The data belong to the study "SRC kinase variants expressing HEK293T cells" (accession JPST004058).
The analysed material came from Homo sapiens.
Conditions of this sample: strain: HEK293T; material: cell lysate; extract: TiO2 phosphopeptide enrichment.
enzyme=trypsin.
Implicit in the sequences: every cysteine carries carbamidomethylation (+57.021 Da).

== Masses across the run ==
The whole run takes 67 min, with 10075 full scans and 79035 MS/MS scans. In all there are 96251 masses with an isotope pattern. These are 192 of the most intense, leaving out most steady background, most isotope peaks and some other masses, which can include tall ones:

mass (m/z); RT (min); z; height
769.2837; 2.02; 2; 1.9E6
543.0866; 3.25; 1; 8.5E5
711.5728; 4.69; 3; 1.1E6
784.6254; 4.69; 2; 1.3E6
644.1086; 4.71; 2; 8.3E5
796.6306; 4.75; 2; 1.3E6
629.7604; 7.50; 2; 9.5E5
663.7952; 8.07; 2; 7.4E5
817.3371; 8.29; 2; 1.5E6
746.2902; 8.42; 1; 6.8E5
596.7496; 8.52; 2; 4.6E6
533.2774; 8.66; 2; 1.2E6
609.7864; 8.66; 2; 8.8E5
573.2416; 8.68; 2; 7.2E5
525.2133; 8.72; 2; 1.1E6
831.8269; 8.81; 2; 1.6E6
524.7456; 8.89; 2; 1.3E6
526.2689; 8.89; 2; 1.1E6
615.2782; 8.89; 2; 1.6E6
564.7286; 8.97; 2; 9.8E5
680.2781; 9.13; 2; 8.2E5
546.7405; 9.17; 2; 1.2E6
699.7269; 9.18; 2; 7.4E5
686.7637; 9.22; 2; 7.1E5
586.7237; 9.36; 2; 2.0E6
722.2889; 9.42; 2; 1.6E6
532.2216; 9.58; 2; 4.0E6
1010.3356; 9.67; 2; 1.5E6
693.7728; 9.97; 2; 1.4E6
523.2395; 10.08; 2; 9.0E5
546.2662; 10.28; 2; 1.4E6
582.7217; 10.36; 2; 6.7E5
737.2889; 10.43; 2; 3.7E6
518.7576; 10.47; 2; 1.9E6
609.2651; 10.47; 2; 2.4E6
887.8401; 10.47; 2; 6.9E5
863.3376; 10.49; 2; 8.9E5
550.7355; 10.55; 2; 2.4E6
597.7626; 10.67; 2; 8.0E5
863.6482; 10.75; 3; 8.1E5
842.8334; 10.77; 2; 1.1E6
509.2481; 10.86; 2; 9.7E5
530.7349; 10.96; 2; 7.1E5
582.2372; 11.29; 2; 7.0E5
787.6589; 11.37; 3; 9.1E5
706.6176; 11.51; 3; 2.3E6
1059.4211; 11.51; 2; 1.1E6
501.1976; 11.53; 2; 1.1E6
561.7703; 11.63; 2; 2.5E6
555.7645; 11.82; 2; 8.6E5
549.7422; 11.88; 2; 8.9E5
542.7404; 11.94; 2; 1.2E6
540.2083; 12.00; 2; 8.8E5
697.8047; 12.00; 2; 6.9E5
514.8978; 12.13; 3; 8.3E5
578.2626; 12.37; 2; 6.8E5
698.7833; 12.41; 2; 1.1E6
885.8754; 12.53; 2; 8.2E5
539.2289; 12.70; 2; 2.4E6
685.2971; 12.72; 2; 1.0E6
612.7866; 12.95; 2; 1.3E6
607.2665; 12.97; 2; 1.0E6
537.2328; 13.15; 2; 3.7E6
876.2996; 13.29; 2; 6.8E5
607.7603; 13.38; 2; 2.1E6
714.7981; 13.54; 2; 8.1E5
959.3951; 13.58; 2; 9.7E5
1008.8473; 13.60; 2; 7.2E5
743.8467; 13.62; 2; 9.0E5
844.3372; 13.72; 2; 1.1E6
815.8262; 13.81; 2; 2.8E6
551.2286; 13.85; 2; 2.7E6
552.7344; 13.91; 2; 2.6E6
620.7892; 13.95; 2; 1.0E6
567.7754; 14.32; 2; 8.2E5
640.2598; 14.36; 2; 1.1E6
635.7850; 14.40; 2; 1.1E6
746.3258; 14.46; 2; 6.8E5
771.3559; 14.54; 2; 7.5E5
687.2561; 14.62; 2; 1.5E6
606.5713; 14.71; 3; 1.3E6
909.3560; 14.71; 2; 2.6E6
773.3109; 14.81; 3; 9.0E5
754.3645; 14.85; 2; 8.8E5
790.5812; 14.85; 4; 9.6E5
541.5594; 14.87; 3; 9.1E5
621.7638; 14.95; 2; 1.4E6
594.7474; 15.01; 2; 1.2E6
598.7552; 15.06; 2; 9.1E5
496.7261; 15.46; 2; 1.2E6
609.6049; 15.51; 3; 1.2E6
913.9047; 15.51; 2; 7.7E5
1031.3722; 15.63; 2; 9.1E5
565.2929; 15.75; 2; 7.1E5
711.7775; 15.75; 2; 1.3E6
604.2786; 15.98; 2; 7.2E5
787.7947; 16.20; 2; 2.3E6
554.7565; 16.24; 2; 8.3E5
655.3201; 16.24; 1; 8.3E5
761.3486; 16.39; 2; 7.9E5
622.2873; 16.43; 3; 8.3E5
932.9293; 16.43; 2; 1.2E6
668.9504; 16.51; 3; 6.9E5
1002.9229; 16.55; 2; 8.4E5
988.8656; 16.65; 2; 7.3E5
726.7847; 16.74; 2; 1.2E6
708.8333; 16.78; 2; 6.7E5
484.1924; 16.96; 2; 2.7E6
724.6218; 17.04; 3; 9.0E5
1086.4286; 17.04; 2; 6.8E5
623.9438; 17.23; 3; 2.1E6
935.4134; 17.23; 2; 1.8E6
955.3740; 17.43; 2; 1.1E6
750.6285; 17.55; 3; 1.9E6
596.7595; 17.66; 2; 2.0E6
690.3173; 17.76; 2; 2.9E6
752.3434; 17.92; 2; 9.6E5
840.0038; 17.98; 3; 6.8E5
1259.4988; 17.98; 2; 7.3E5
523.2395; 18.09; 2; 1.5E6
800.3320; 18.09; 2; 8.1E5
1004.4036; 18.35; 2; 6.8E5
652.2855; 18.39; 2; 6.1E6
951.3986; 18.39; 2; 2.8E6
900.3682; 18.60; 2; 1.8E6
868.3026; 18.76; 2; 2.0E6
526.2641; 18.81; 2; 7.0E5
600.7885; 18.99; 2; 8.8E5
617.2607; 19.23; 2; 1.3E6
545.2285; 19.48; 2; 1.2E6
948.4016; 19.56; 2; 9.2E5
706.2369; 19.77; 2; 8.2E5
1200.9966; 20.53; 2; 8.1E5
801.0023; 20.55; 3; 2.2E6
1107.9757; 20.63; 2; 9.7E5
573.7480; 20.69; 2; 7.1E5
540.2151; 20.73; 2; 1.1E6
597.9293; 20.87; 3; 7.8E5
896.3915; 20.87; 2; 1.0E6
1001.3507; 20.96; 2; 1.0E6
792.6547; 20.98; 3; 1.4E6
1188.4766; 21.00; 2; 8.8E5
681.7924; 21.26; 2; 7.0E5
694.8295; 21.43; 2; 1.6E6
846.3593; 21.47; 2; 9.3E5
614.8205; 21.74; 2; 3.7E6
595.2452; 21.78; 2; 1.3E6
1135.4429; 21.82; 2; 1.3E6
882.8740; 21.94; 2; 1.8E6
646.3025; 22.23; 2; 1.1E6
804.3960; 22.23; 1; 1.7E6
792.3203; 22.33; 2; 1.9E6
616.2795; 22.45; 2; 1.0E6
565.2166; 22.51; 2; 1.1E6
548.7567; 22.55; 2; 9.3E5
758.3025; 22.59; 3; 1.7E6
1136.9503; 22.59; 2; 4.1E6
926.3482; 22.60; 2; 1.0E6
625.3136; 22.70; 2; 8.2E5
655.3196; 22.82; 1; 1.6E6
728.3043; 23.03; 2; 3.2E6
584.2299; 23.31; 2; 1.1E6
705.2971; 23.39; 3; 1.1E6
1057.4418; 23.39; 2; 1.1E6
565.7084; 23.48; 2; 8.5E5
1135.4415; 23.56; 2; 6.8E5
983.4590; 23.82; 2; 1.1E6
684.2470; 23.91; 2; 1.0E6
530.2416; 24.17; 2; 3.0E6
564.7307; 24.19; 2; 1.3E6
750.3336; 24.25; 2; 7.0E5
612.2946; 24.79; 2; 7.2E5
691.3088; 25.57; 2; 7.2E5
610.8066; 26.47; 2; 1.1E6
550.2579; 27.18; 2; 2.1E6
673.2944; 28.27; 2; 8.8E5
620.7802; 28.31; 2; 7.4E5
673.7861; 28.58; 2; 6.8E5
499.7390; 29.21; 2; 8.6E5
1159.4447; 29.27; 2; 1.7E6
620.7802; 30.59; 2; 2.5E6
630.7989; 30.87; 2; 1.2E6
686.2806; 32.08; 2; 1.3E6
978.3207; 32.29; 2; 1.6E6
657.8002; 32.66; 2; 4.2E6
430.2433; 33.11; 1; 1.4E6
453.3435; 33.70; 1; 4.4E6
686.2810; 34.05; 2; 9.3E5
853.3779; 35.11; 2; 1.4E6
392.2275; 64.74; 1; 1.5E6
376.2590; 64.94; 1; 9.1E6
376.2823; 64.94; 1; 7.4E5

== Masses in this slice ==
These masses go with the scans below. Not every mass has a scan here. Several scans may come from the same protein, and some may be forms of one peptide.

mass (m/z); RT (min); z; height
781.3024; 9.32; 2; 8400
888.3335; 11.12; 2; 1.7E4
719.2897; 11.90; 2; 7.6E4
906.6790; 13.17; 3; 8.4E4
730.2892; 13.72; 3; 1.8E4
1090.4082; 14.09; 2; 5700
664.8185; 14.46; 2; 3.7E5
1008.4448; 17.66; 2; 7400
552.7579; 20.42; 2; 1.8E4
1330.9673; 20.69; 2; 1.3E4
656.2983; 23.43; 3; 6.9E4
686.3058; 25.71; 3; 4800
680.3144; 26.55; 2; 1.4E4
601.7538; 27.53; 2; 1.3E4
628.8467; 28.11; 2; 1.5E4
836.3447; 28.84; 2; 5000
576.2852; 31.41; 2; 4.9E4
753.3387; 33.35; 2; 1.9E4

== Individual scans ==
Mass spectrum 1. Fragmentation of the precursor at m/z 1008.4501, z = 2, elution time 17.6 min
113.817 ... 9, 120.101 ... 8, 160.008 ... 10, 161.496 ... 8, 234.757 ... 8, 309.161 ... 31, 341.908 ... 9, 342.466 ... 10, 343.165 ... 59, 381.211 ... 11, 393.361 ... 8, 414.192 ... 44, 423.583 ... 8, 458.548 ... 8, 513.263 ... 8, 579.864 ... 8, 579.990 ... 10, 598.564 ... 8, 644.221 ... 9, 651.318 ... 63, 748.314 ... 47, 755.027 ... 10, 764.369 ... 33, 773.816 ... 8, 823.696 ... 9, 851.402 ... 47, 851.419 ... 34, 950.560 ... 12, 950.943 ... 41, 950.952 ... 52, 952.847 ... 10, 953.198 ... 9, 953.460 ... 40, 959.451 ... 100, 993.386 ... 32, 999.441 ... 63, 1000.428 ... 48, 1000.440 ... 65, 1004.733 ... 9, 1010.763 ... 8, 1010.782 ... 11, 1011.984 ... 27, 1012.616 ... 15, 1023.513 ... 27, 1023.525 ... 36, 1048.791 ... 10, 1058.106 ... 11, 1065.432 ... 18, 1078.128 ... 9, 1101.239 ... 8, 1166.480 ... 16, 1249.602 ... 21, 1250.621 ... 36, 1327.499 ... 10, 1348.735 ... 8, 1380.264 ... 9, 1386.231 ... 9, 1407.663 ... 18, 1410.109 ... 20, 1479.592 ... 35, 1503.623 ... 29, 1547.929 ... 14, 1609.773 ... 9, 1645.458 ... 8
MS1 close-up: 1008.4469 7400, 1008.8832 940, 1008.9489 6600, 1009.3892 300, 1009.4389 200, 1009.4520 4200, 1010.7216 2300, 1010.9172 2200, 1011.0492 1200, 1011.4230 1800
Hits:
#1 PTQSVS(ph)SPEATSGSTGSVEK | 20%
#2 PTQSVSS(ph)PEATSGSTGSVEK | 15%
The peaks do not settle the modification site.
Interpreted peaks, taking the likeliest candidate:
309.161 → b3-H2O
414.192 → b4
513.263 → b5
764.369 → y8
851.402 → y9
959.451 → precursor-H3PO4++
993.386 → b9
999.441 → precursor-H2O++
1023.513 → y11
1249.602 → y13
1479.592 → b15-H2O
1503.623 → y15

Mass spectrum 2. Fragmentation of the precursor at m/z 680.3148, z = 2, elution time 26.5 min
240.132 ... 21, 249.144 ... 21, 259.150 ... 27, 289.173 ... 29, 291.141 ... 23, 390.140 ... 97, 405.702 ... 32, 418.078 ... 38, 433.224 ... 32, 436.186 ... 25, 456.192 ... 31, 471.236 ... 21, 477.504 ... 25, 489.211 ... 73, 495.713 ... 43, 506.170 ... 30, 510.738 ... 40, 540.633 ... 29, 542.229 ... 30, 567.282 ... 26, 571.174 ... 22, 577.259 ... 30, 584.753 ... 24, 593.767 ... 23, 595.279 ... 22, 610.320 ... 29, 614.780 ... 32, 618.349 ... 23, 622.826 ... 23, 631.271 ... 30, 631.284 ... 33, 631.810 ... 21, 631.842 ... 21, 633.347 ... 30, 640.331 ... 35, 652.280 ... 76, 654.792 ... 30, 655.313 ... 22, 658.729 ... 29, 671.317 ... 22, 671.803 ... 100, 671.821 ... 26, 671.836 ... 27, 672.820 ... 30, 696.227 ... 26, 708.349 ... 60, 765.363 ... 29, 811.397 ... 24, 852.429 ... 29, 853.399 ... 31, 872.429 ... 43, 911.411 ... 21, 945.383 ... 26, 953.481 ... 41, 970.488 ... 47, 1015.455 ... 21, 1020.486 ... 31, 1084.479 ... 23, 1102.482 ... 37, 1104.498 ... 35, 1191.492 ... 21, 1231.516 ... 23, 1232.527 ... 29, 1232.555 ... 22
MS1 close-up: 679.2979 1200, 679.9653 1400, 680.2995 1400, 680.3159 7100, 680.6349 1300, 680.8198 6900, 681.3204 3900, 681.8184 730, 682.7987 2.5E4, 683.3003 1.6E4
Hits:
#1 KESYSIYVY(ph)K | 99%
Interpreted peaks:
240.132 → b2-H2O
390.140 → y2
489.211 → y3
506.170 → int YVY(ph)
577.259 → b5-H2O
595.279 → b5
652.280 → y4
671.317 → precursor-H2O++
671.803 → precursor-NH3++
671.821 → precursor-H2O++ isotope
708.349 → b6
765.363 → y5
853.399 → b7-H2O
970.488 → b8
1015.455 → y7
1084.479 → y8-H2O
1102.482 → y8
1231.516 → y9
1232.527 → y9 isotope

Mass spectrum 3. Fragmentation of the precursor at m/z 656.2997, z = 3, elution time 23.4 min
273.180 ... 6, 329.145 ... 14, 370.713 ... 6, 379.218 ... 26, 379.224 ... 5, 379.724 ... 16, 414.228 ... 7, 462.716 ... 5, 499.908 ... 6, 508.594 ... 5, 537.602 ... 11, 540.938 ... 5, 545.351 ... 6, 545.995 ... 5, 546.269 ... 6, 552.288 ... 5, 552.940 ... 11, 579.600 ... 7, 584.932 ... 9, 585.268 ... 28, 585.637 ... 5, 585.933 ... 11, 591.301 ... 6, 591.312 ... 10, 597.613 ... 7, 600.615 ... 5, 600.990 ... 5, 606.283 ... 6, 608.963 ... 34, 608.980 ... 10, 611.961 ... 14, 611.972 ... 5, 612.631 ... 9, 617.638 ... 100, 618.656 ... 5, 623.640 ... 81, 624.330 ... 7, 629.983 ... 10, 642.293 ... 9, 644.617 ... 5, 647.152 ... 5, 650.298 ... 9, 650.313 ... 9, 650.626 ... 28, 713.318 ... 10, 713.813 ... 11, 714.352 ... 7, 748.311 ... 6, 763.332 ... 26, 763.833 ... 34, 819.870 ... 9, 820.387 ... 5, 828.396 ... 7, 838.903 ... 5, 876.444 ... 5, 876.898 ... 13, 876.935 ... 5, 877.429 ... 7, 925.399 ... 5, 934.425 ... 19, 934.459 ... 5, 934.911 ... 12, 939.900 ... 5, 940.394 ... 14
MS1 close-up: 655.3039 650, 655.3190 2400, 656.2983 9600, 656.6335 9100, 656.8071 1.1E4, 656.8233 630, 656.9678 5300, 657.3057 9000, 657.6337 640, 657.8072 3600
Hits:
#1 VDNLTY(ph)RTS(ph)PDTLRR | 75%
#2 VDNLTYRT(ph)S(ph)PDTLRR | 10%
#3 VDNLT(ph)YRTS(ph)PDTLRR | 5%
The peaks do not settle the modification site.
Interpreted peaks, taking the likeliest candidate:
273.180 → y4++
329.145 → b3
370.713 → y6-NH3++
379.218 → y6++
462.716 → y7++
545.351 → y4
584.932 → y13+++
591.301 → y9++
623.640 → precursor-H3PO4+++
650.298 → precursor-H2O+++
650.626 → precursor-NH3+++
713.318 → b12-H3PO4++
713.813 → b12-H3PO4++ isotope
714.352 → y11-H3PO4++
763.332 → y11++
763.833 → y11++ isotope
819.870 → y12++
876.898 → y13++
925.399 → b7-NH3
934.425 → y14++

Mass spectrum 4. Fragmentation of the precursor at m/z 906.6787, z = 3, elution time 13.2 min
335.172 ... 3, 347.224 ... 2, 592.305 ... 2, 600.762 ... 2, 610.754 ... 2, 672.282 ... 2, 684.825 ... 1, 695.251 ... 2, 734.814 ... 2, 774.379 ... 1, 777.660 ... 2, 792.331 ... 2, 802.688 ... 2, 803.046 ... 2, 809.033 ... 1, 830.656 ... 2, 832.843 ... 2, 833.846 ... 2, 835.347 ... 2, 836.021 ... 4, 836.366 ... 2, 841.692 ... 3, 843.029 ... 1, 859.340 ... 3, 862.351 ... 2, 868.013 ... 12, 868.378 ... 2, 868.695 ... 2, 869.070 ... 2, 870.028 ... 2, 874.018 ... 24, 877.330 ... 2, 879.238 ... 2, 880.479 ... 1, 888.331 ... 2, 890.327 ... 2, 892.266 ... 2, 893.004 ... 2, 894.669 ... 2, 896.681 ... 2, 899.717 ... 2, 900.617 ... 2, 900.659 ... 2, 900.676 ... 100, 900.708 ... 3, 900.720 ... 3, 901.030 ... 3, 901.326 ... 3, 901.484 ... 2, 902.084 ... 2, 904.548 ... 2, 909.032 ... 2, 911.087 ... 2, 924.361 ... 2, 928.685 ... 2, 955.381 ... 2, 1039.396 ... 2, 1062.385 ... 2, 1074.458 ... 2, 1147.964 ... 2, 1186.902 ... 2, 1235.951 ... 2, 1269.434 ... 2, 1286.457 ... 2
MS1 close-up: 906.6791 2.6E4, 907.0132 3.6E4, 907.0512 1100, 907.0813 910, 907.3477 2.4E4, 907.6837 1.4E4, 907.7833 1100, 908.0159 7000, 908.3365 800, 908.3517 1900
Hits:
#1 ETS(ph)VSKEDT(ph)DHEEKAS(ph)NEDVTK | 15%
#2 ETSVS(ph)KEDT(ph)DHEEKAS(ph)NEDVTK | 10%
#3 ETS(ph)VS(ph)KEDTDHEEKAS(ph)NEDVTK | 5%
#4 ET(ph)SVSKEDT(ph)DHEEKAS(ph)NEDVTK | 5%
The peaks do not settle the modification site.
Interpreted peaks, taking the likeliest candidate:
347.224 → y3
600.762 → y10++
684.825 → y12-H3PO4++
832.843 → y14-H3PO4++
874.018 → precursor-H3PO4+++
888.331 → b14++
900.676 → precursor-H2O+++
1039.396 → b9-H3PO4
1235.951 → b20++
1286.457 → b21++

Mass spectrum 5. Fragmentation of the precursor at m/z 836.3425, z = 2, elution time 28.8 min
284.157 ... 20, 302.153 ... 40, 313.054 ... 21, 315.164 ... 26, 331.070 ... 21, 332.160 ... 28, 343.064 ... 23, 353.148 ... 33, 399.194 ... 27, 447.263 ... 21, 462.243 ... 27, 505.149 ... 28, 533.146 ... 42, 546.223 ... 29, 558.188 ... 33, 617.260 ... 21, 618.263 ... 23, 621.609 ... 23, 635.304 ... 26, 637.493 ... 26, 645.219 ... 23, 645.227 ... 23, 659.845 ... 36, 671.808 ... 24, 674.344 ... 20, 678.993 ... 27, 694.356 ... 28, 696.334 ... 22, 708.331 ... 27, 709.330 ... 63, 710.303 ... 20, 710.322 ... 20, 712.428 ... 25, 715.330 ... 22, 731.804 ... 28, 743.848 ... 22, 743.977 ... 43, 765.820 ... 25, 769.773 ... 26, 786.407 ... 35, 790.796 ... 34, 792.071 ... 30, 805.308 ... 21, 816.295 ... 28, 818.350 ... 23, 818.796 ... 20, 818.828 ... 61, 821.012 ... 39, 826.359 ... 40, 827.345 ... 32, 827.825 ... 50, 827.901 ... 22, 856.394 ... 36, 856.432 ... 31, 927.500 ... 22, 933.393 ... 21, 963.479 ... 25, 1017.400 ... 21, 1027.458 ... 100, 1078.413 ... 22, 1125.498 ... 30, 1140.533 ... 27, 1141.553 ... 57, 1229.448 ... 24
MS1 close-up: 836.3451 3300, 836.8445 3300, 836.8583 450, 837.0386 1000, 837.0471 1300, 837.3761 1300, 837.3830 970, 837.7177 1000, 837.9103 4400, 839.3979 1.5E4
Hits:
#1 YS(ph)SNLGNFNYEQR | 45%
#2 YSS(ph)NLGNFNYEQR | 25%
#3 Y(ph)SSNLGNFNYEQR | 15%
The peaks do not settle the modification site.
Interpreted peaks, taking the likeliest candidate:
313.054 → b2-H2O
315.164 → int SNL
331.070 → b2
645.227 → b5
709.330 → y5
816.295 → b7
827.345 → precursor-H2O++
827.825 → precursor-NH3++
856.394 → y6
1027.458 → y8
1140.533 → y9

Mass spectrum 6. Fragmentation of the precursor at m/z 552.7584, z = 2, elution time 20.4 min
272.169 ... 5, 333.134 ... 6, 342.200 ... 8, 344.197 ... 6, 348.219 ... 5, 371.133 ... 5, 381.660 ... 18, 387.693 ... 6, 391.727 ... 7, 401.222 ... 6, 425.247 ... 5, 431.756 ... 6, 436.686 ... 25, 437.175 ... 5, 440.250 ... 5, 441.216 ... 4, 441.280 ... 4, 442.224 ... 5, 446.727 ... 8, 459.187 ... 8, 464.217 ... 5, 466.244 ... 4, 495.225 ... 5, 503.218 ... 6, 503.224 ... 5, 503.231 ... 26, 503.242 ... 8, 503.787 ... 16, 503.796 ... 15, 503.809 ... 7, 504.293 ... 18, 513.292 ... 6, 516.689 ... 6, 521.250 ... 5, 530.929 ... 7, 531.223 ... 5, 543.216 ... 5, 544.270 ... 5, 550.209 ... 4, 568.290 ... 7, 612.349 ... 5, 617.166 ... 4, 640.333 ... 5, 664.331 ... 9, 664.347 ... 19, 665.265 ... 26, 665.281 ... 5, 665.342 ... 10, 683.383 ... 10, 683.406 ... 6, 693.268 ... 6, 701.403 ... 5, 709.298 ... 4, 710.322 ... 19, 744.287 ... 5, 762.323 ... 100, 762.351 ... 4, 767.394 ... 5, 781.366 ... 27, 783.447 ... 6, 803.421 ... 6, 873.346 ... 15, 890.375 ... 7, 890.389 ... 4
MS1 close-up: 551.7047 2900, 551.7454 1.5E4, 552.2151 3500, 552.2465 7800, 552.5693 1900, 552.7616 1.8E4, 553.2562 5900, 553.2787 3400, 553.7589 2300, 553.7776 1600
Hits:
#1 TLQPPES(ph)PR | 98%
Interpreted peaks:
272.169 → y2
333.134 → y5++
381.660 → y6++
436.686 → y7-H2O++
437.175 → y7-NH3++
440.250 → b4
550.209 → y4-H2O
664.347 → y6-H3PO4
665.265 → y5
762.323 → y6
873.346 → y7-NH3
890.375 → y7

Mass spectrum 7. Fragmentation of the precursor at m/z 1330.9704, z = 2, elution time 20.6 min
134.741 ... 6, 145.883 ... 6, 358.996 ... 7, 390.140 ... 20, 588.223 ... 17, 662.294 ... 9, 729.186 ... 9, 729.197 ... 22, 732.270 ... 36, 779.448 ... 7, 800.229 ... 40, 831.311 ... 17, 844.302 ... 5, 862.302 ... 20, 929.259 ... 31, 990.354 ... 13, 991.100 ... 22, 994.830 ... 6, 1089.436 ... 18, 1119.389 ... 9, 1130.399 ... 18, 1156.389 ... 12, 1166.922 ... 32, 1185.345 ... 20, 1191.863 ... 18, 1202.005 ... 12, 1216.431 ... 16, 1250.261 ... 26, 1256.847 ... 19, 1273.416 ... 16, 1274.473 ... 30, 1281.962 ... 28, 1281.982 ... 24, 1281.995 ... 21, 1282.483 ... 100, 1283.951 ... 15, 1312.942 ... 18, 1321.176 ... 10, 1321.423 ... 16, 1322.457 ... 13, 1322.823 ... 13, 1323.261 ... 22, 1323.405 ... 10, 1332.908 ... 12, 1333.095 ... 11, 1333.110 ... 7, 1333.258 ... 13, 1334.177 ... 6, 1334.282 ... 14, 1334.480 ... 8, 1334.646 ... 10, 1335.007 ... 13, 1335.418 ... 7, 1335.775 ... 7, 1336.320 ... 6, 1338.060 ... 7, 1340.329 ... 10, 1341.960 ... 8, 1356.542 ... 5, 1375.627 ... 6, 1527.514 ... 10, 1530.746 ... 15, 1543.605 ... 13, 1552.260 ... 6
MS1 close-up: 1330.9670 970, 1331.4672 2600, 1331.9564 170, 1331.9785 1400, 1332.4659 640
Hits:
#1 TEGDEEAEEEQEENLEAS(ph)GDY(ph)K | 90%
Interpreted peaks:
390.140 → y2
729.186 → y5
732.270 → b7
800.229 → y6
929.259 → y7
990.354 → b9
1119.389 → b10
1156.389 → y9
1166.922 → y20-H3PO4++
1281.982 → precursor-H3PO4++
1322.457 → precursor-NH3++

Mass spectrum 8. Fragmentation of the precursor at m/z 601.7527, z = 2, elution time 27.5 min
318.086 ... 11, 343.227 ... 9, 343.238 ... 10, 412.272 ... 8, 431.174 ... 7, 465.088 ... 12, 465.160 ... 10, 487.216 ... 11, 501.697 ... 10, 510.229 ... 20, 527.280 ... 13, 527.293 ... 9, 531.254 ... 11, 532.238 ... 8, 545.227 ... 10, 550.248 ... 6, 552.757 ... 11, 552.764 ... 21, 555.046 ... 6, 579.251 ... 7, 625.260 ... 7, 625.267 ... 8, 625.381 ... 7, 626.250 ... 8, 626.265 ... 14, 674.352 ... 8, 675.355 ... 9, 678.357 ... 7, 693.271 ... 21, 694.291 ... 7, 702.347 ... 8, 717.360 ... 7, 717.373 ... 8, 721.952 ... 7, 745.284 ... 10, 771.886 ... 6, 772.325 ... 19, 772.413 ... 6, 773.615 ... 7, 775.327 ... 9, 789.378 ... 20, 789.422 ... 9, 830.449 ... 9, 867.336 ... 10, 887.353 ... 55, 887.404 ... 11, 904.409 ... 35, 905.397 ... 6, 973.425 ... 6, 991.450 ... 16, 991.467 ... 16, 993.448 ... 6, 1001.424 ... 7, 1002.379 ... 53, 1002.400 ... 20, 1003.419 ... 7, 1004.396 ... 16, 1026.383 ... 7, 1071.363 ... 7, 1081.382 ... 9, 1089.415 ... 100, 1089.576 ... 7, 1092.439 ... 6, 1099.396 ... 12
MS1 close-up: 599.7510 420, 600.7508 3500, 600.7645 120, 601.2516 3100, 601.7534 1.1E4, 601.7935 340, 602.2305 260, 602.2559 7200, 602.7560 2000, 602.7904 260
Hits:
#1 LSDDFDS(ph)PVK | 99%
Interpreted peaks:
343.238 → y3
431.174 → b4
465.160 → int SDDF
501.697 → y8++
510.229 → y4
527.280 → y5-H3PO4
552.764 → precursor-H3PO4++
625.260 → y5
674.352 → y6-H3PO4
693.271 → b6
772.325 → y6
789.378 → y7-H3PO4
887.353 → y7
904.409 → y8-H3PO4
991.450 → y9-H3PO4
1002.379 → y8
1089.415 → y9

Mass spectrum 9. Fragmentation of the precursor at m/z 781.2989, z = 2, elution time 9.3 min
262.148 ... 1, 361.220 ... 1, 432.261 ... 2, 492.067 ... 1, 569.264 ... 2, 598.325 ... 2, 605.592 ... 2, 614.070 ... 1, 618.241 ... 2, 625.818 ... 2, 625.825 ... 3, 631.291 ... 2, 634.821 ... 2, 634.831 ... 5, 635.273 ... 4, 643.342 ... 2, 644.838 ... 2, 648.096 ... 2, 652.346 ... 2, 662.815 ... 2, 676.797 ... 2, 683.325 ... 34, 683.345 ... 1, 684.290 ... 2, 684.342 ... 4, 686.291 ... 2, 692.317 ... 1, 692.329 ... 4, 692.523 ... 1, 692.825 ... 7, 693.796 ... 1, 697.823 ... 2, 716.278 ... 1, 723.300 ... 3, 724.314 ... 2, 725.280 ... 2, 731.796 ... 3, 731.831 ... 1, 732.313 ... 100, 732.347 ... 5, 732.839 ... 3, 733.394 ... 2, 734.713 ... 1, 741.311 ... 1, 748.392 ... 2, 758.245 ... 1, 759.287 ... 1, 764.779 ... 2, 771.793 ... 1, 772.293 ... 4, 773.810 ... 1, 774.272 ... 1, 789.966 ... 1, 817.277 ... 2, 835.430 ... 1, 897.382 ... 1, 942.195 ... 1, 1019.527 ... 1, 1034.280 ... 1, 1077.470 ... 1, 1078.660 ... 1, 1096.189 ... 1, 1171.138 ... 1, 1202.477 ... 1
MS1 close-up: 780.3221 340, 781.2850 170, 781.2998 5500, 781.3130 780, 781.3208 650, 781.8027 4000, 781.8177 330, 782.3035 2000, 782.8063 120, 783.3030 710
Hits:
#1 S(ph)RS(ph)RS(ph)TNTAVSR | 45%
#2 S(ph)RSRS(ph)T(ph)NTAVSR | 10%
The peaks do not settle the modification site.
Interpreted peaks, taking the likeliest candidate:
262.148 → y2
361.220 → y3
432.261 → y4
732.313 → precursor-H3PO4++
748.392 → y7
772.293 → precursor-H2O++
817.277 → b6-H3PO4
897.382 → y8-H2O
1202.477 → b10-H3PO4

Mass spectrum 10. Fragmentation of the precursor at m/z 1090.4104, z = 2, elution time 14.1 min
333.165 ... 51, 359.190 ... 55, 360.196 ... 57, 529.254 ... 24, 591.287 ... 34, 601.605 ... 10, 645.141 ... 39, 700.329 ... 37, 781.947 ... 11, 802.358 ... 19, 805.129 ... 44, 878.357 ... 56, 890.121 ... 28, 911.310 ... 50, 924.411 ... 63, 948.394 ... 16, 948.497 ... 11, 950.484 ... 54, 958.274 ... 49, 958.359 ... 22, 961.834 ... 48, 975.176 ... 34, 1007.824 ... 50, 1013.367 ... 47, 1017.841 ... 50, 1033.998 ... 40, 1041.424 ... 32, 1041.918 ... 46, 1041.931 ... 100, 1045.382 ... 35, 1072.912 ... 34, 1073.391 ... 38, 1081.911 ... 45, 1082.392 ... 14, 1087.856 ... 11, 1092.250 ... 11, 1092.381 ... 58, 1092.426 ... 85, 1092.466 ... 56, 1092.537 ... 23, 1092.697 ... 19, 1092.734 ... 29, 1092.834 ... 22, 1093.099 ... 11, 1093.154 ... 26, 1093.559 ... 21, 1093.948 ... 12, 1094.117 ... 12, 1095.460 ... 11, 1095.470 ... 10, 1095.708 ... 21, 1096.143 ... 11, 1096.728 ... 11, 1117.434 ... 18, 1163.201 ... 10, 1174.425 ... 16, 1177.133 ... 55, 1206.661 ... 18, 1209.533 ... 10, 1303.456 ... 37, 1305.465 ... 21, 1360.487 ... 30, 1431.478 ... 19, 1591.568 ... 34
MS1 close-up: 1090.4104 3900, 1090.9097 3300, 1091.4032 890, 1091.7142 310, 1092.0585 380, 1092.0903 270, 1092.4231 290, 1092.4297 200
Hits:
#1 TGVTSTSDS(ph)EEEGDDQEGEK | 80%
Interpreted peaks:
359.190 → b4
529.254 → b6-H2O
911.310 → y16++
961.834 → y17++
1041.424 → precursor-H3PO4++
1041.918 → precursor-H3PO4++ isotope
1045.382 → b10
1081.911 → precursor-NH3++
1117.434 → y10-H2O
1174.425 → b11
1303.456 → b12
1360.487 → b13
1431.478 → y12

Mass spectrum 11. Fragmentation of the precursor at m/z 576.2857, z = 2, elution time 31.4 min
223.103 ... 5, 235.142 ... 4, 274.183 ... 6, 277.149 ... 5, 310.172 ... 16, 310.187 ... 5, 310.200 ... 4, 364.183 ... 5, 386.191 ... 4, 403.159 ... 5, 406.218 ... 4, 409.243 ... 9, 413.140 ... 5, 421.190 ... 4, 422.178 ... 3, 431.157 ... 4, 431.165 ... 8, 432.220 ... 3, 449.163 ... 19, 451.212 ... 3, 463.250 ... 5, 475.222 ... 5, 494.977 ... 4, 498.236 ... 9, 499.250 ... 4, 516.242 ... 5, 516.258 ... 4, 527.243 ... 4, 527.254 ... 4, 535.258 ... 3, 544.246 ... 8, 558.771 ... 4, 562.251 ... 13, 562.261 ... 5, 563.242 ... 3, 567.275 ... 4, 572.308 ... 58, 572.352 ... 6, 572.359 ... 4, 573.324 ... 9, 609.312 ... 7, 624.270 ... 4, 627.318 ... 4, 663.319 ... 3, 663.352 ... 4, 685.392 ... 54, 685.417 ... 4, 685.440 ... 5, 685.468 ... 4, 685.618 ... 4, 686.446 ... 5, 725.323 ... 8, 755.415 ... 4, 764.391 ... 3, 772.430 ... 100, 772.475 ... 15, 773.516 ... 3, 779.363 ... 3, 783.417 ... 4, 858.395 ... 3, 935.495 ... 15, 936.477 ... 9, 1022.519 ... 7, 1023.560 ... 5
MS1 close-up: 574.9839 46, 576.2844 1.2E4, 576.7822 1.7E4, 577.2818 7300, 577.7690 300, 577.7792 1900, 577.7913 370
Hits:
#1 ESYSIYVYK | 99%
Interpreted peaks:
310.172 → y2
409.243 → y3
449.163 → b4-H2O
562.251 → b5-H2O
567.275 → precursor-H2O++
572.308 → y4
685.392 → y5
725.323 → b6-H2O
772.430 → y6
935.495 → y7
1022.519 → y8

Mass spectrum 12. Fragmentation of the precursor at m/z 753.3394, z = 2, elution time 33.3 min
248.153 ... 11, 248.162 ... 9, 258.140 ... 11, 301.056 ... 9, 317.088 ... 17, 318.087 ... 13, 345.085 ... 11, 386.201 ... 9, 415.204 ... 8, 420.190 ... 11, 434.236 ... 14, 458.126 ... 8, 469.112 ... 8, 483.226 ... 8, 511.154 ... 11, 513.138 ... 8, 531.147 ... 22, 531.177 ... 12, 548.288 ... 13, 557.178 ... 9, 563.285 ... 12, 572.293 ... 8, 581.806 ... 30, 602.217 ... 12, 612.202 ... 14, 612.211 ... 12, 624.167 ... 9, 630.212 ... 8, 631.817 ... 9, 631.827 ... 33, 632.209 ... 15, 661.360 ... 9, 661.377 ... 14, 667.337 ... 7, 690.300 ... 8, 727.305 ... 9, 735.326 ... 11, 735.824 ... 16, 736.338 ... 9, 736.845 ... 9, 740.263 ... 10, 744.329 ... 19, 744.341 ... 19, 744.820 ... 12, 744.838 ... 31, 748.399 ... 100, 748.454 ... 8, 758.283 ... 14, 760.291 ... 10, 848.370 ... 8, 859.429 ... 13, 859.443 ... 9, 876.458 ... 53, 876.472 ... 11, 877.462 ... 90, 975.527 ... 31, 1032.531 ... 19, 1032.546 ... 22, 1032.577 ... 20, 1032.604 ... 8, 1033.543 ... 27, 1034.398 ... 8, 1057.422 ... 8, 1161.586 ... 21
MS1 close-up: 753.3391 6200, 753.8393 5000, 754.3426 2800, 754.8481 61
Hits:
#1 Y(ph)TEGVQSLNWTK | 99%
Interpreted peaks:
248.162 → y2
317.088 → a2
345.085 → b2
434.236 → y3
513.138 → b4-H2O
531.147 → b4
548.288 → y4
572.293 → y10-H2O++
612.211 → b5-H2O
630.212 → b5
631.827 → y11++
661.360 → y5
740.263 → b6-H2O
744.329 → precursor-H2O++
744.820 → precursor-NH3++
748.399 → y6
758.283 → b6
859.429 → y7-NH3
876.458 → y7
975.527 → y8
1032.546 → y9
1033.543 → y9 isotope
1161.586 → y10

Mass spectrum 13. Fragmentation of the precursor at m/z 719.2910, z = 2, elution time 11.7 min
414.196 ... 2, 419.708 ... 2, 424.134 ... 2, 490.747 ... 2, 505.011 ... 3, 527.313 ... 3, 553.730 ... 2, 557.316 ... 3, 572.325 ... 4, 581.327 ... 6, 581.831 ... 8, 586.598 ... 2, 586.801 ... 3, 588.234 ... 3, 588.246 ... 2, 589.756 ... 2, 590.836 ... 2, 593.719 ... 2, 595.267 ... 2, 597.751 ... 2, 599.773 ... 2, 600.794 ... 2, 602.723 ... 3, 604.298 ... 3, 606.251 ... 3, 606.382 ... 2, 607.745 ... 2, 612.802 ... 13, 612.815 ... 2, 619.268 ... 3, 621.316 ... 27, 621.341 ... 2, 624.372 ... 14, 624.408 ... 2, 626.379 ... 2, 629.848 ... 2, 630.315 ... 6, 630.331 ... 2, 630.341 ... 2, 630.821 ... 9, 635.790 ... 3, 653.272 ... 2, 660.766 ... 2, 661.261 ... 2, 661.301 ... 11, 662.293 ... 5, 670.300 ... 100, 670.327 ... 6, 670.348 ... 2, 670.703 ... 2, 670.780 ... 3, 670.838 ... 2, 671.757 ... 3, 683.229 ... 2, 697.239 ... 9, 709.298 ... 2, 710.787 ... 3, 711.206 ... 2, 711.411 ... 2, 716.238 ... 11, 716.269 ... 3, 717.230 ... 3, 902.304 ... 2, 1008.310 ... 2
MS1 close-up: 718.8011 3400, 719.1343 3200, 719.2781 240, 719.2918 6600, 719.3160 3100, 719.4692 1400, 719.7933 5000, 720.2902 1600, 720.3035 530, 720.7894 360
Hits:
#1 S(ph)RS(ph)RS(ph)PPPVSK | 60%
Interpreted peaks:
527.313 → y5
553.730 → b9-H3PO4++
586.801 → y10-H3PO4++
593.719 → b9-H2O++
602.723 → b9++
624.372 → y6
635.790 → y10++
670.300 → precursor-H3PO4++
1008.310 → b7

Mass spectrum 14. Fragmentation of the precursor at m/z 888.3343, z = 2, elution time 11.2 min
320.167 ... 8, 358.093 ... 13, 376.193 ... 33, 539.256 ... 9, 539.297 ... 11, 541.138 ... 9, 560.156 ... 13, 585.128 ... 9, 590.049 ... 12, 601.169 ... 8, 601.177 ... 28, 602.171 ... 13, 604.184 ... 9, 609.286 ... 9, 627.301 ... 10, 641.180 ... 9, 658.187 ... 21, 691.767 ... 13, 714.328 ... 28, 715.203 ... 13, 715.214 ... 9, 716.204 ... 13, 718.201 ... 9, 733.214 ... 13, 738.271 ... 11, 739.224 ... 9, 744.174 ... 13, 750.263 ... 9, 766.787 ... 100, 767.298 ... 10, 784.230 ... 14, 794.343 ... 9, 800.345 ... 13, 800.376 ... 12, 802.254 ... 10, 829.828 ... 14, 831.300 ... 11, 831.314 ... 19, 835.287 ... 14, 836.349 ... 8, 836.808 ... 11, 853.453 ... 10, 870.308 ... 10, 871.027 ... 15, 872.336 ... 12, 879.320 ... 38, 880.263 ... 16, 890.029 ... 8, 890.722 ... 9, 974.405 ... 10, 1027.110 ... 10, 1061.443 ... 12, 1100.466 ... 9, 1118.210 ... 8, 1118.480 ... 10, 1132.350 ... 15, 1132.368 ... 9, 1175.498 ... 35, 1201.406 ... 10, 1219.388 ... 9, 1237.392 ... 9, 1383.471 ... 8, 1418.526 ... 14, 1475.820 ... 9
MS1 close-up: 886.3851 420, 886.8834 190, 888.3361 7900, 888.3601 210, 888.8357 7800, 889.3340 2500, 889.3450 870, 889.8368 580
Hits:
#1 NQGGY(ph)GGSSSSSSYGSGR selected as M+1 | 90%
Interpreted peaks:
376.193 → y4
539.256 → y5
738.271 → y15++
766.787 → y16++
784.230 → b8-NH3
800.345 → y8
879.320 → precursor-NH3++
974.405 → y10
1061.443 → y11
1100.466 → y12-H2O
1118.480 → y12
1132.350 → b12-NH3
1175.498 → y13
1219.388 → b13-NH3
1418.526 → y14

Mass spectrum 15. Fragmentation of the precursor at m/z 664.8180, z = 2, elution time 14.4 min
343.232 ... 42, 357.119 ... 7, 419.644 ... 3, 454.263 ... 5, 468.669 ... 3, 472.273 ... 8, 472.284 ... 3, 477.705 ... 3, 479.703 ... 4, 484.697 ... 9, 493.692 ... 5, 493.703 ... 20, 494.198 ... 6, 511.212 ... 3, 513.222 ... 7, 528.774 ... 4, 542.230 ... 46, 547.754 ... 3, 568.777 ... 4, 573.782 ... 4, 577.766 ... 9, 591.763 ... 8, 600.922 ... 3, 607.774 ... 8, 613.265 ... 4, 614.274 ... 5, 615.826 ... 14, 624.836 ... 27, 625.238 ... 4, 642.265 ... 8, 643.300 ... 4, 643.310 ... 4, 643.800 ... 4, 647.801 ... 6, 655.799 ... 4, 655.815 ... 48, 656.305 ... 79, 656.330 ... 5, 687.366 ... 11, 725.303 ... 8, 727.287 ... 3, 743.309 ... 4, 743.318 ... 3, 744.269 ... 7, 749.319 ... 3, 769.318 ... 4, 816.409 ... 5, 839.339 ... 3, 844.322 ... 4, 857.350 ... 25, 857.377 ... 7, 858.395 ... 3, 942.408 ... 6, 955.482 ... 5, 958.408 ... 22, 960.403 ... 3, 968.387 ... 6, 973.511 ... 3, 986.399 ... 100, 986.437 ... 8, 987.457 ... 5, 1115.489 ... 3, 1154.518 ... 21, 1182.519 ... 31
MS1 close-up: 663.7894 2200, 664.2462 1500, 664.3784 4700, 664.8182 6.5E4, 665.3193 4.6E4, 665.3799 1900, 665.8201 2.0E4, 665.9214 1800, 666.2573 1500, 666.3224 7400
Hits:
#1 LY(ph)RETNEPVK | 99%
Interpreted peaks:
343.232 → y3
357.119 → b2
454.263 → y4-H2O
472.273 → y4
484.697 → b7-H2O++
493.703 → b7++
513.222 → b3
542.230 → b8++
591.763 → b9++
614.274 → a4
615.826 → precursor-H3PO4++
625.238 → b4-NH3
642.265 → b4
655.815 → precursor-H2O++
656.305 → precursor-NH3++
687.366 → y6
725.303 → b5-H2O
743.309 → b5
816.409 → y7
839.339 → b6-H2O
857.350 → b6
955.482 → y8-NH3
958.408 → a7
968.387 → b7-H2O
986.399 → b7
1154.518 → a9
1182.519 → b9

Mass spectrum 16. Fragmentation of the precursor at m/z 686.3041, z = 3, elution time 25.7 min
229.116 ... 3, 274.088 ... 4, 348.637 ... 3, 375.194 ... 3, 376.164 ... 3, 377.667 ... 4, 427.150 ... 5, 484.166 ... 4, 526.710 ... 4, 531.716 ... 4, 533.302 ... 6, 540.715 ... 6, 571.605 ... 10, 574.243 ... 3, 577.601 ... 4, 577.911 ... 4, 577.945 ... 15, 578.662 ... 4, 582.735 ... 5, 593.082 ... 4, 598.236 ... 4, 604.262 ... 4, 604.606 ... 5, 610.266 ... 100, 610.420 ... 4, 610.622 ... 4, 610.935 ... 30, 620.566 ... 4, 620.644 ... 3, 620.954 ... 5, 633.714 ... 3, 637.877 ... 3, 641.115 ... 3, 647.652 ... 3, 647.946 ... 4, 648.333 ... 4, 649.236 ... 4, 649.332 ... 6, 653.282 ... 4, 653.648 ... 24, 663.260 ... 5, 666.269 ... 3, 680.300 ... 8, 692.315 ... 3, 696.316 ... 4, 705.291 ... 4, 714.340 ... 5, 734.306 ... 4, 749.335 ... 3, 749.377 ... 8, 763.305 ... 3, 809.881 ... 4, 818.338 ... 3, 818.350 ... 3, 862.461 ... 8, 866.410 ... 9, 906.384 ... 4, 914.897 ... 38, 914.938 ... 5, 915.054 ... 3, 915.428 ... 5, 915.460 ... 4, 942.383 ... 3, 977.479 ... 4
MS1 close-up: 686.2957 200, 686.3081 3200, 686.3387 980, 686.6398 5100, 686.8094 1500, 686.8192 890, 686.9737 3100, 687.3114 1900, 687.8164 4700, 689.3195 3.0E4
Hits:
#1 VEPPHSS(ph)HEDLTDGLSTR | 50%
#2 VEPPHS(ph)SHEDLTDGLSTR | 40%
The peaks do not settle the modification site.
Interpreted peaks, taking the likeliest candidate:
229.116 → b2
375.194 → y7++
533.302 → y5
540.715 → b9++
598.236 → b10++
610.266 → y16+++
648.333 → y6
653.282 → y17+++
653.648 → precursor-H3PO4+++
680.300 → precursor-H2O+++
705.291 → b12++
749.377 → y7
862.461 → y8
906.384 → y16-NH3++
914.897 → y16++
977.479 → y9

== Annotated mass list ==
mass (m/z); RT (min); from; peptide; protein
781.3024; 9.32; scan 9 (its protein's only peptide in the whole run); S(ph)RS(ph)RS(ph)TNTAVSR (only a guess); ARGLU1, if the peptide is right (rests on one peptide)
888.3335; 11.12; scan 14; NQGGY(ph)GGSSSSSSYGSGR selected as M+1; HNRNPA1 (or a close relative)
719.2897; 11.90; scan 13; S(ph)RS(ph)RS(ph)PPPVSK (uncertain); SRSF2, if the peptide is right
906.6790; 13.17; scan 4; ETS(ph)VSKEDT(ph)DHEEKAS(ph)NEDVTK (only a guess); PSIP1, if the peptide is right
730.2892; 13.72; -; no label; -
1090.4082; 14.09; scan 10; TGVTSTSDS(ph)EEEGDDQEGEK (uncertain); PSIP1, if the peptide is right
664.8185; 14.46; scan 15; LY(ph)RETNEPVK; XRCC6
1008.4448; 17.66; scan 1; PTQSVS(ph)SPEATSGSTGSVEK (only a guess); NSD3, if the peptide is right
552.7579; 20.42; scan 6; TLQPPES(ph)PR; PHLDB1
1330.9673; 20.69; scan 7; TEGDEEAEEEQEENLEAS(ph)GDY(ph)K; XRCC6
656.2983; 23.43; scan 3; VDNLTY(ph)RTS(ph)PDTLRR (site uncertain); SRSF2
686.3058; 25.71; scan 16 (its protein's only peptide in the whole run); VEPPHSS(ph)HEDLTDGLSTR (site uncertain); TMEM94 (rests on one peptide)
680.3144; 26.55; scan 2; KESYSIYVY(ph)K; H2BC26 (or a close relative)
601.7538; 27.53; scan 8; LSDDFDS(ph)PVK; RSF1
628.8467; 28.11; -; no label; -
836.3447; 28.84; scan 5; YS(ph)SNLGNFNYEQR (site uncertain); API5
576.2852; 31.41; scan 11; ESYSIYVYK; H2BC26 (or a close relative)
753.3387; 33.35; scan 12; Y(ph)TEGVQSLNWTK; SUPT16H

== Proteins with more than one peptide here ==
- Scans 2 and 11: 2 peptides of Histone H2B type 3-B (H2BC26, Q8N257). These scans cover residues 35-44 of its 126 residues. Each could also come from a close relative.
- Scans 7 and 15: 2 peptides of X-ray repair cross-complementing protein 6 (XRCC6, P12956). These scans cover residues 10-31 and 288-297 of its 609 residues.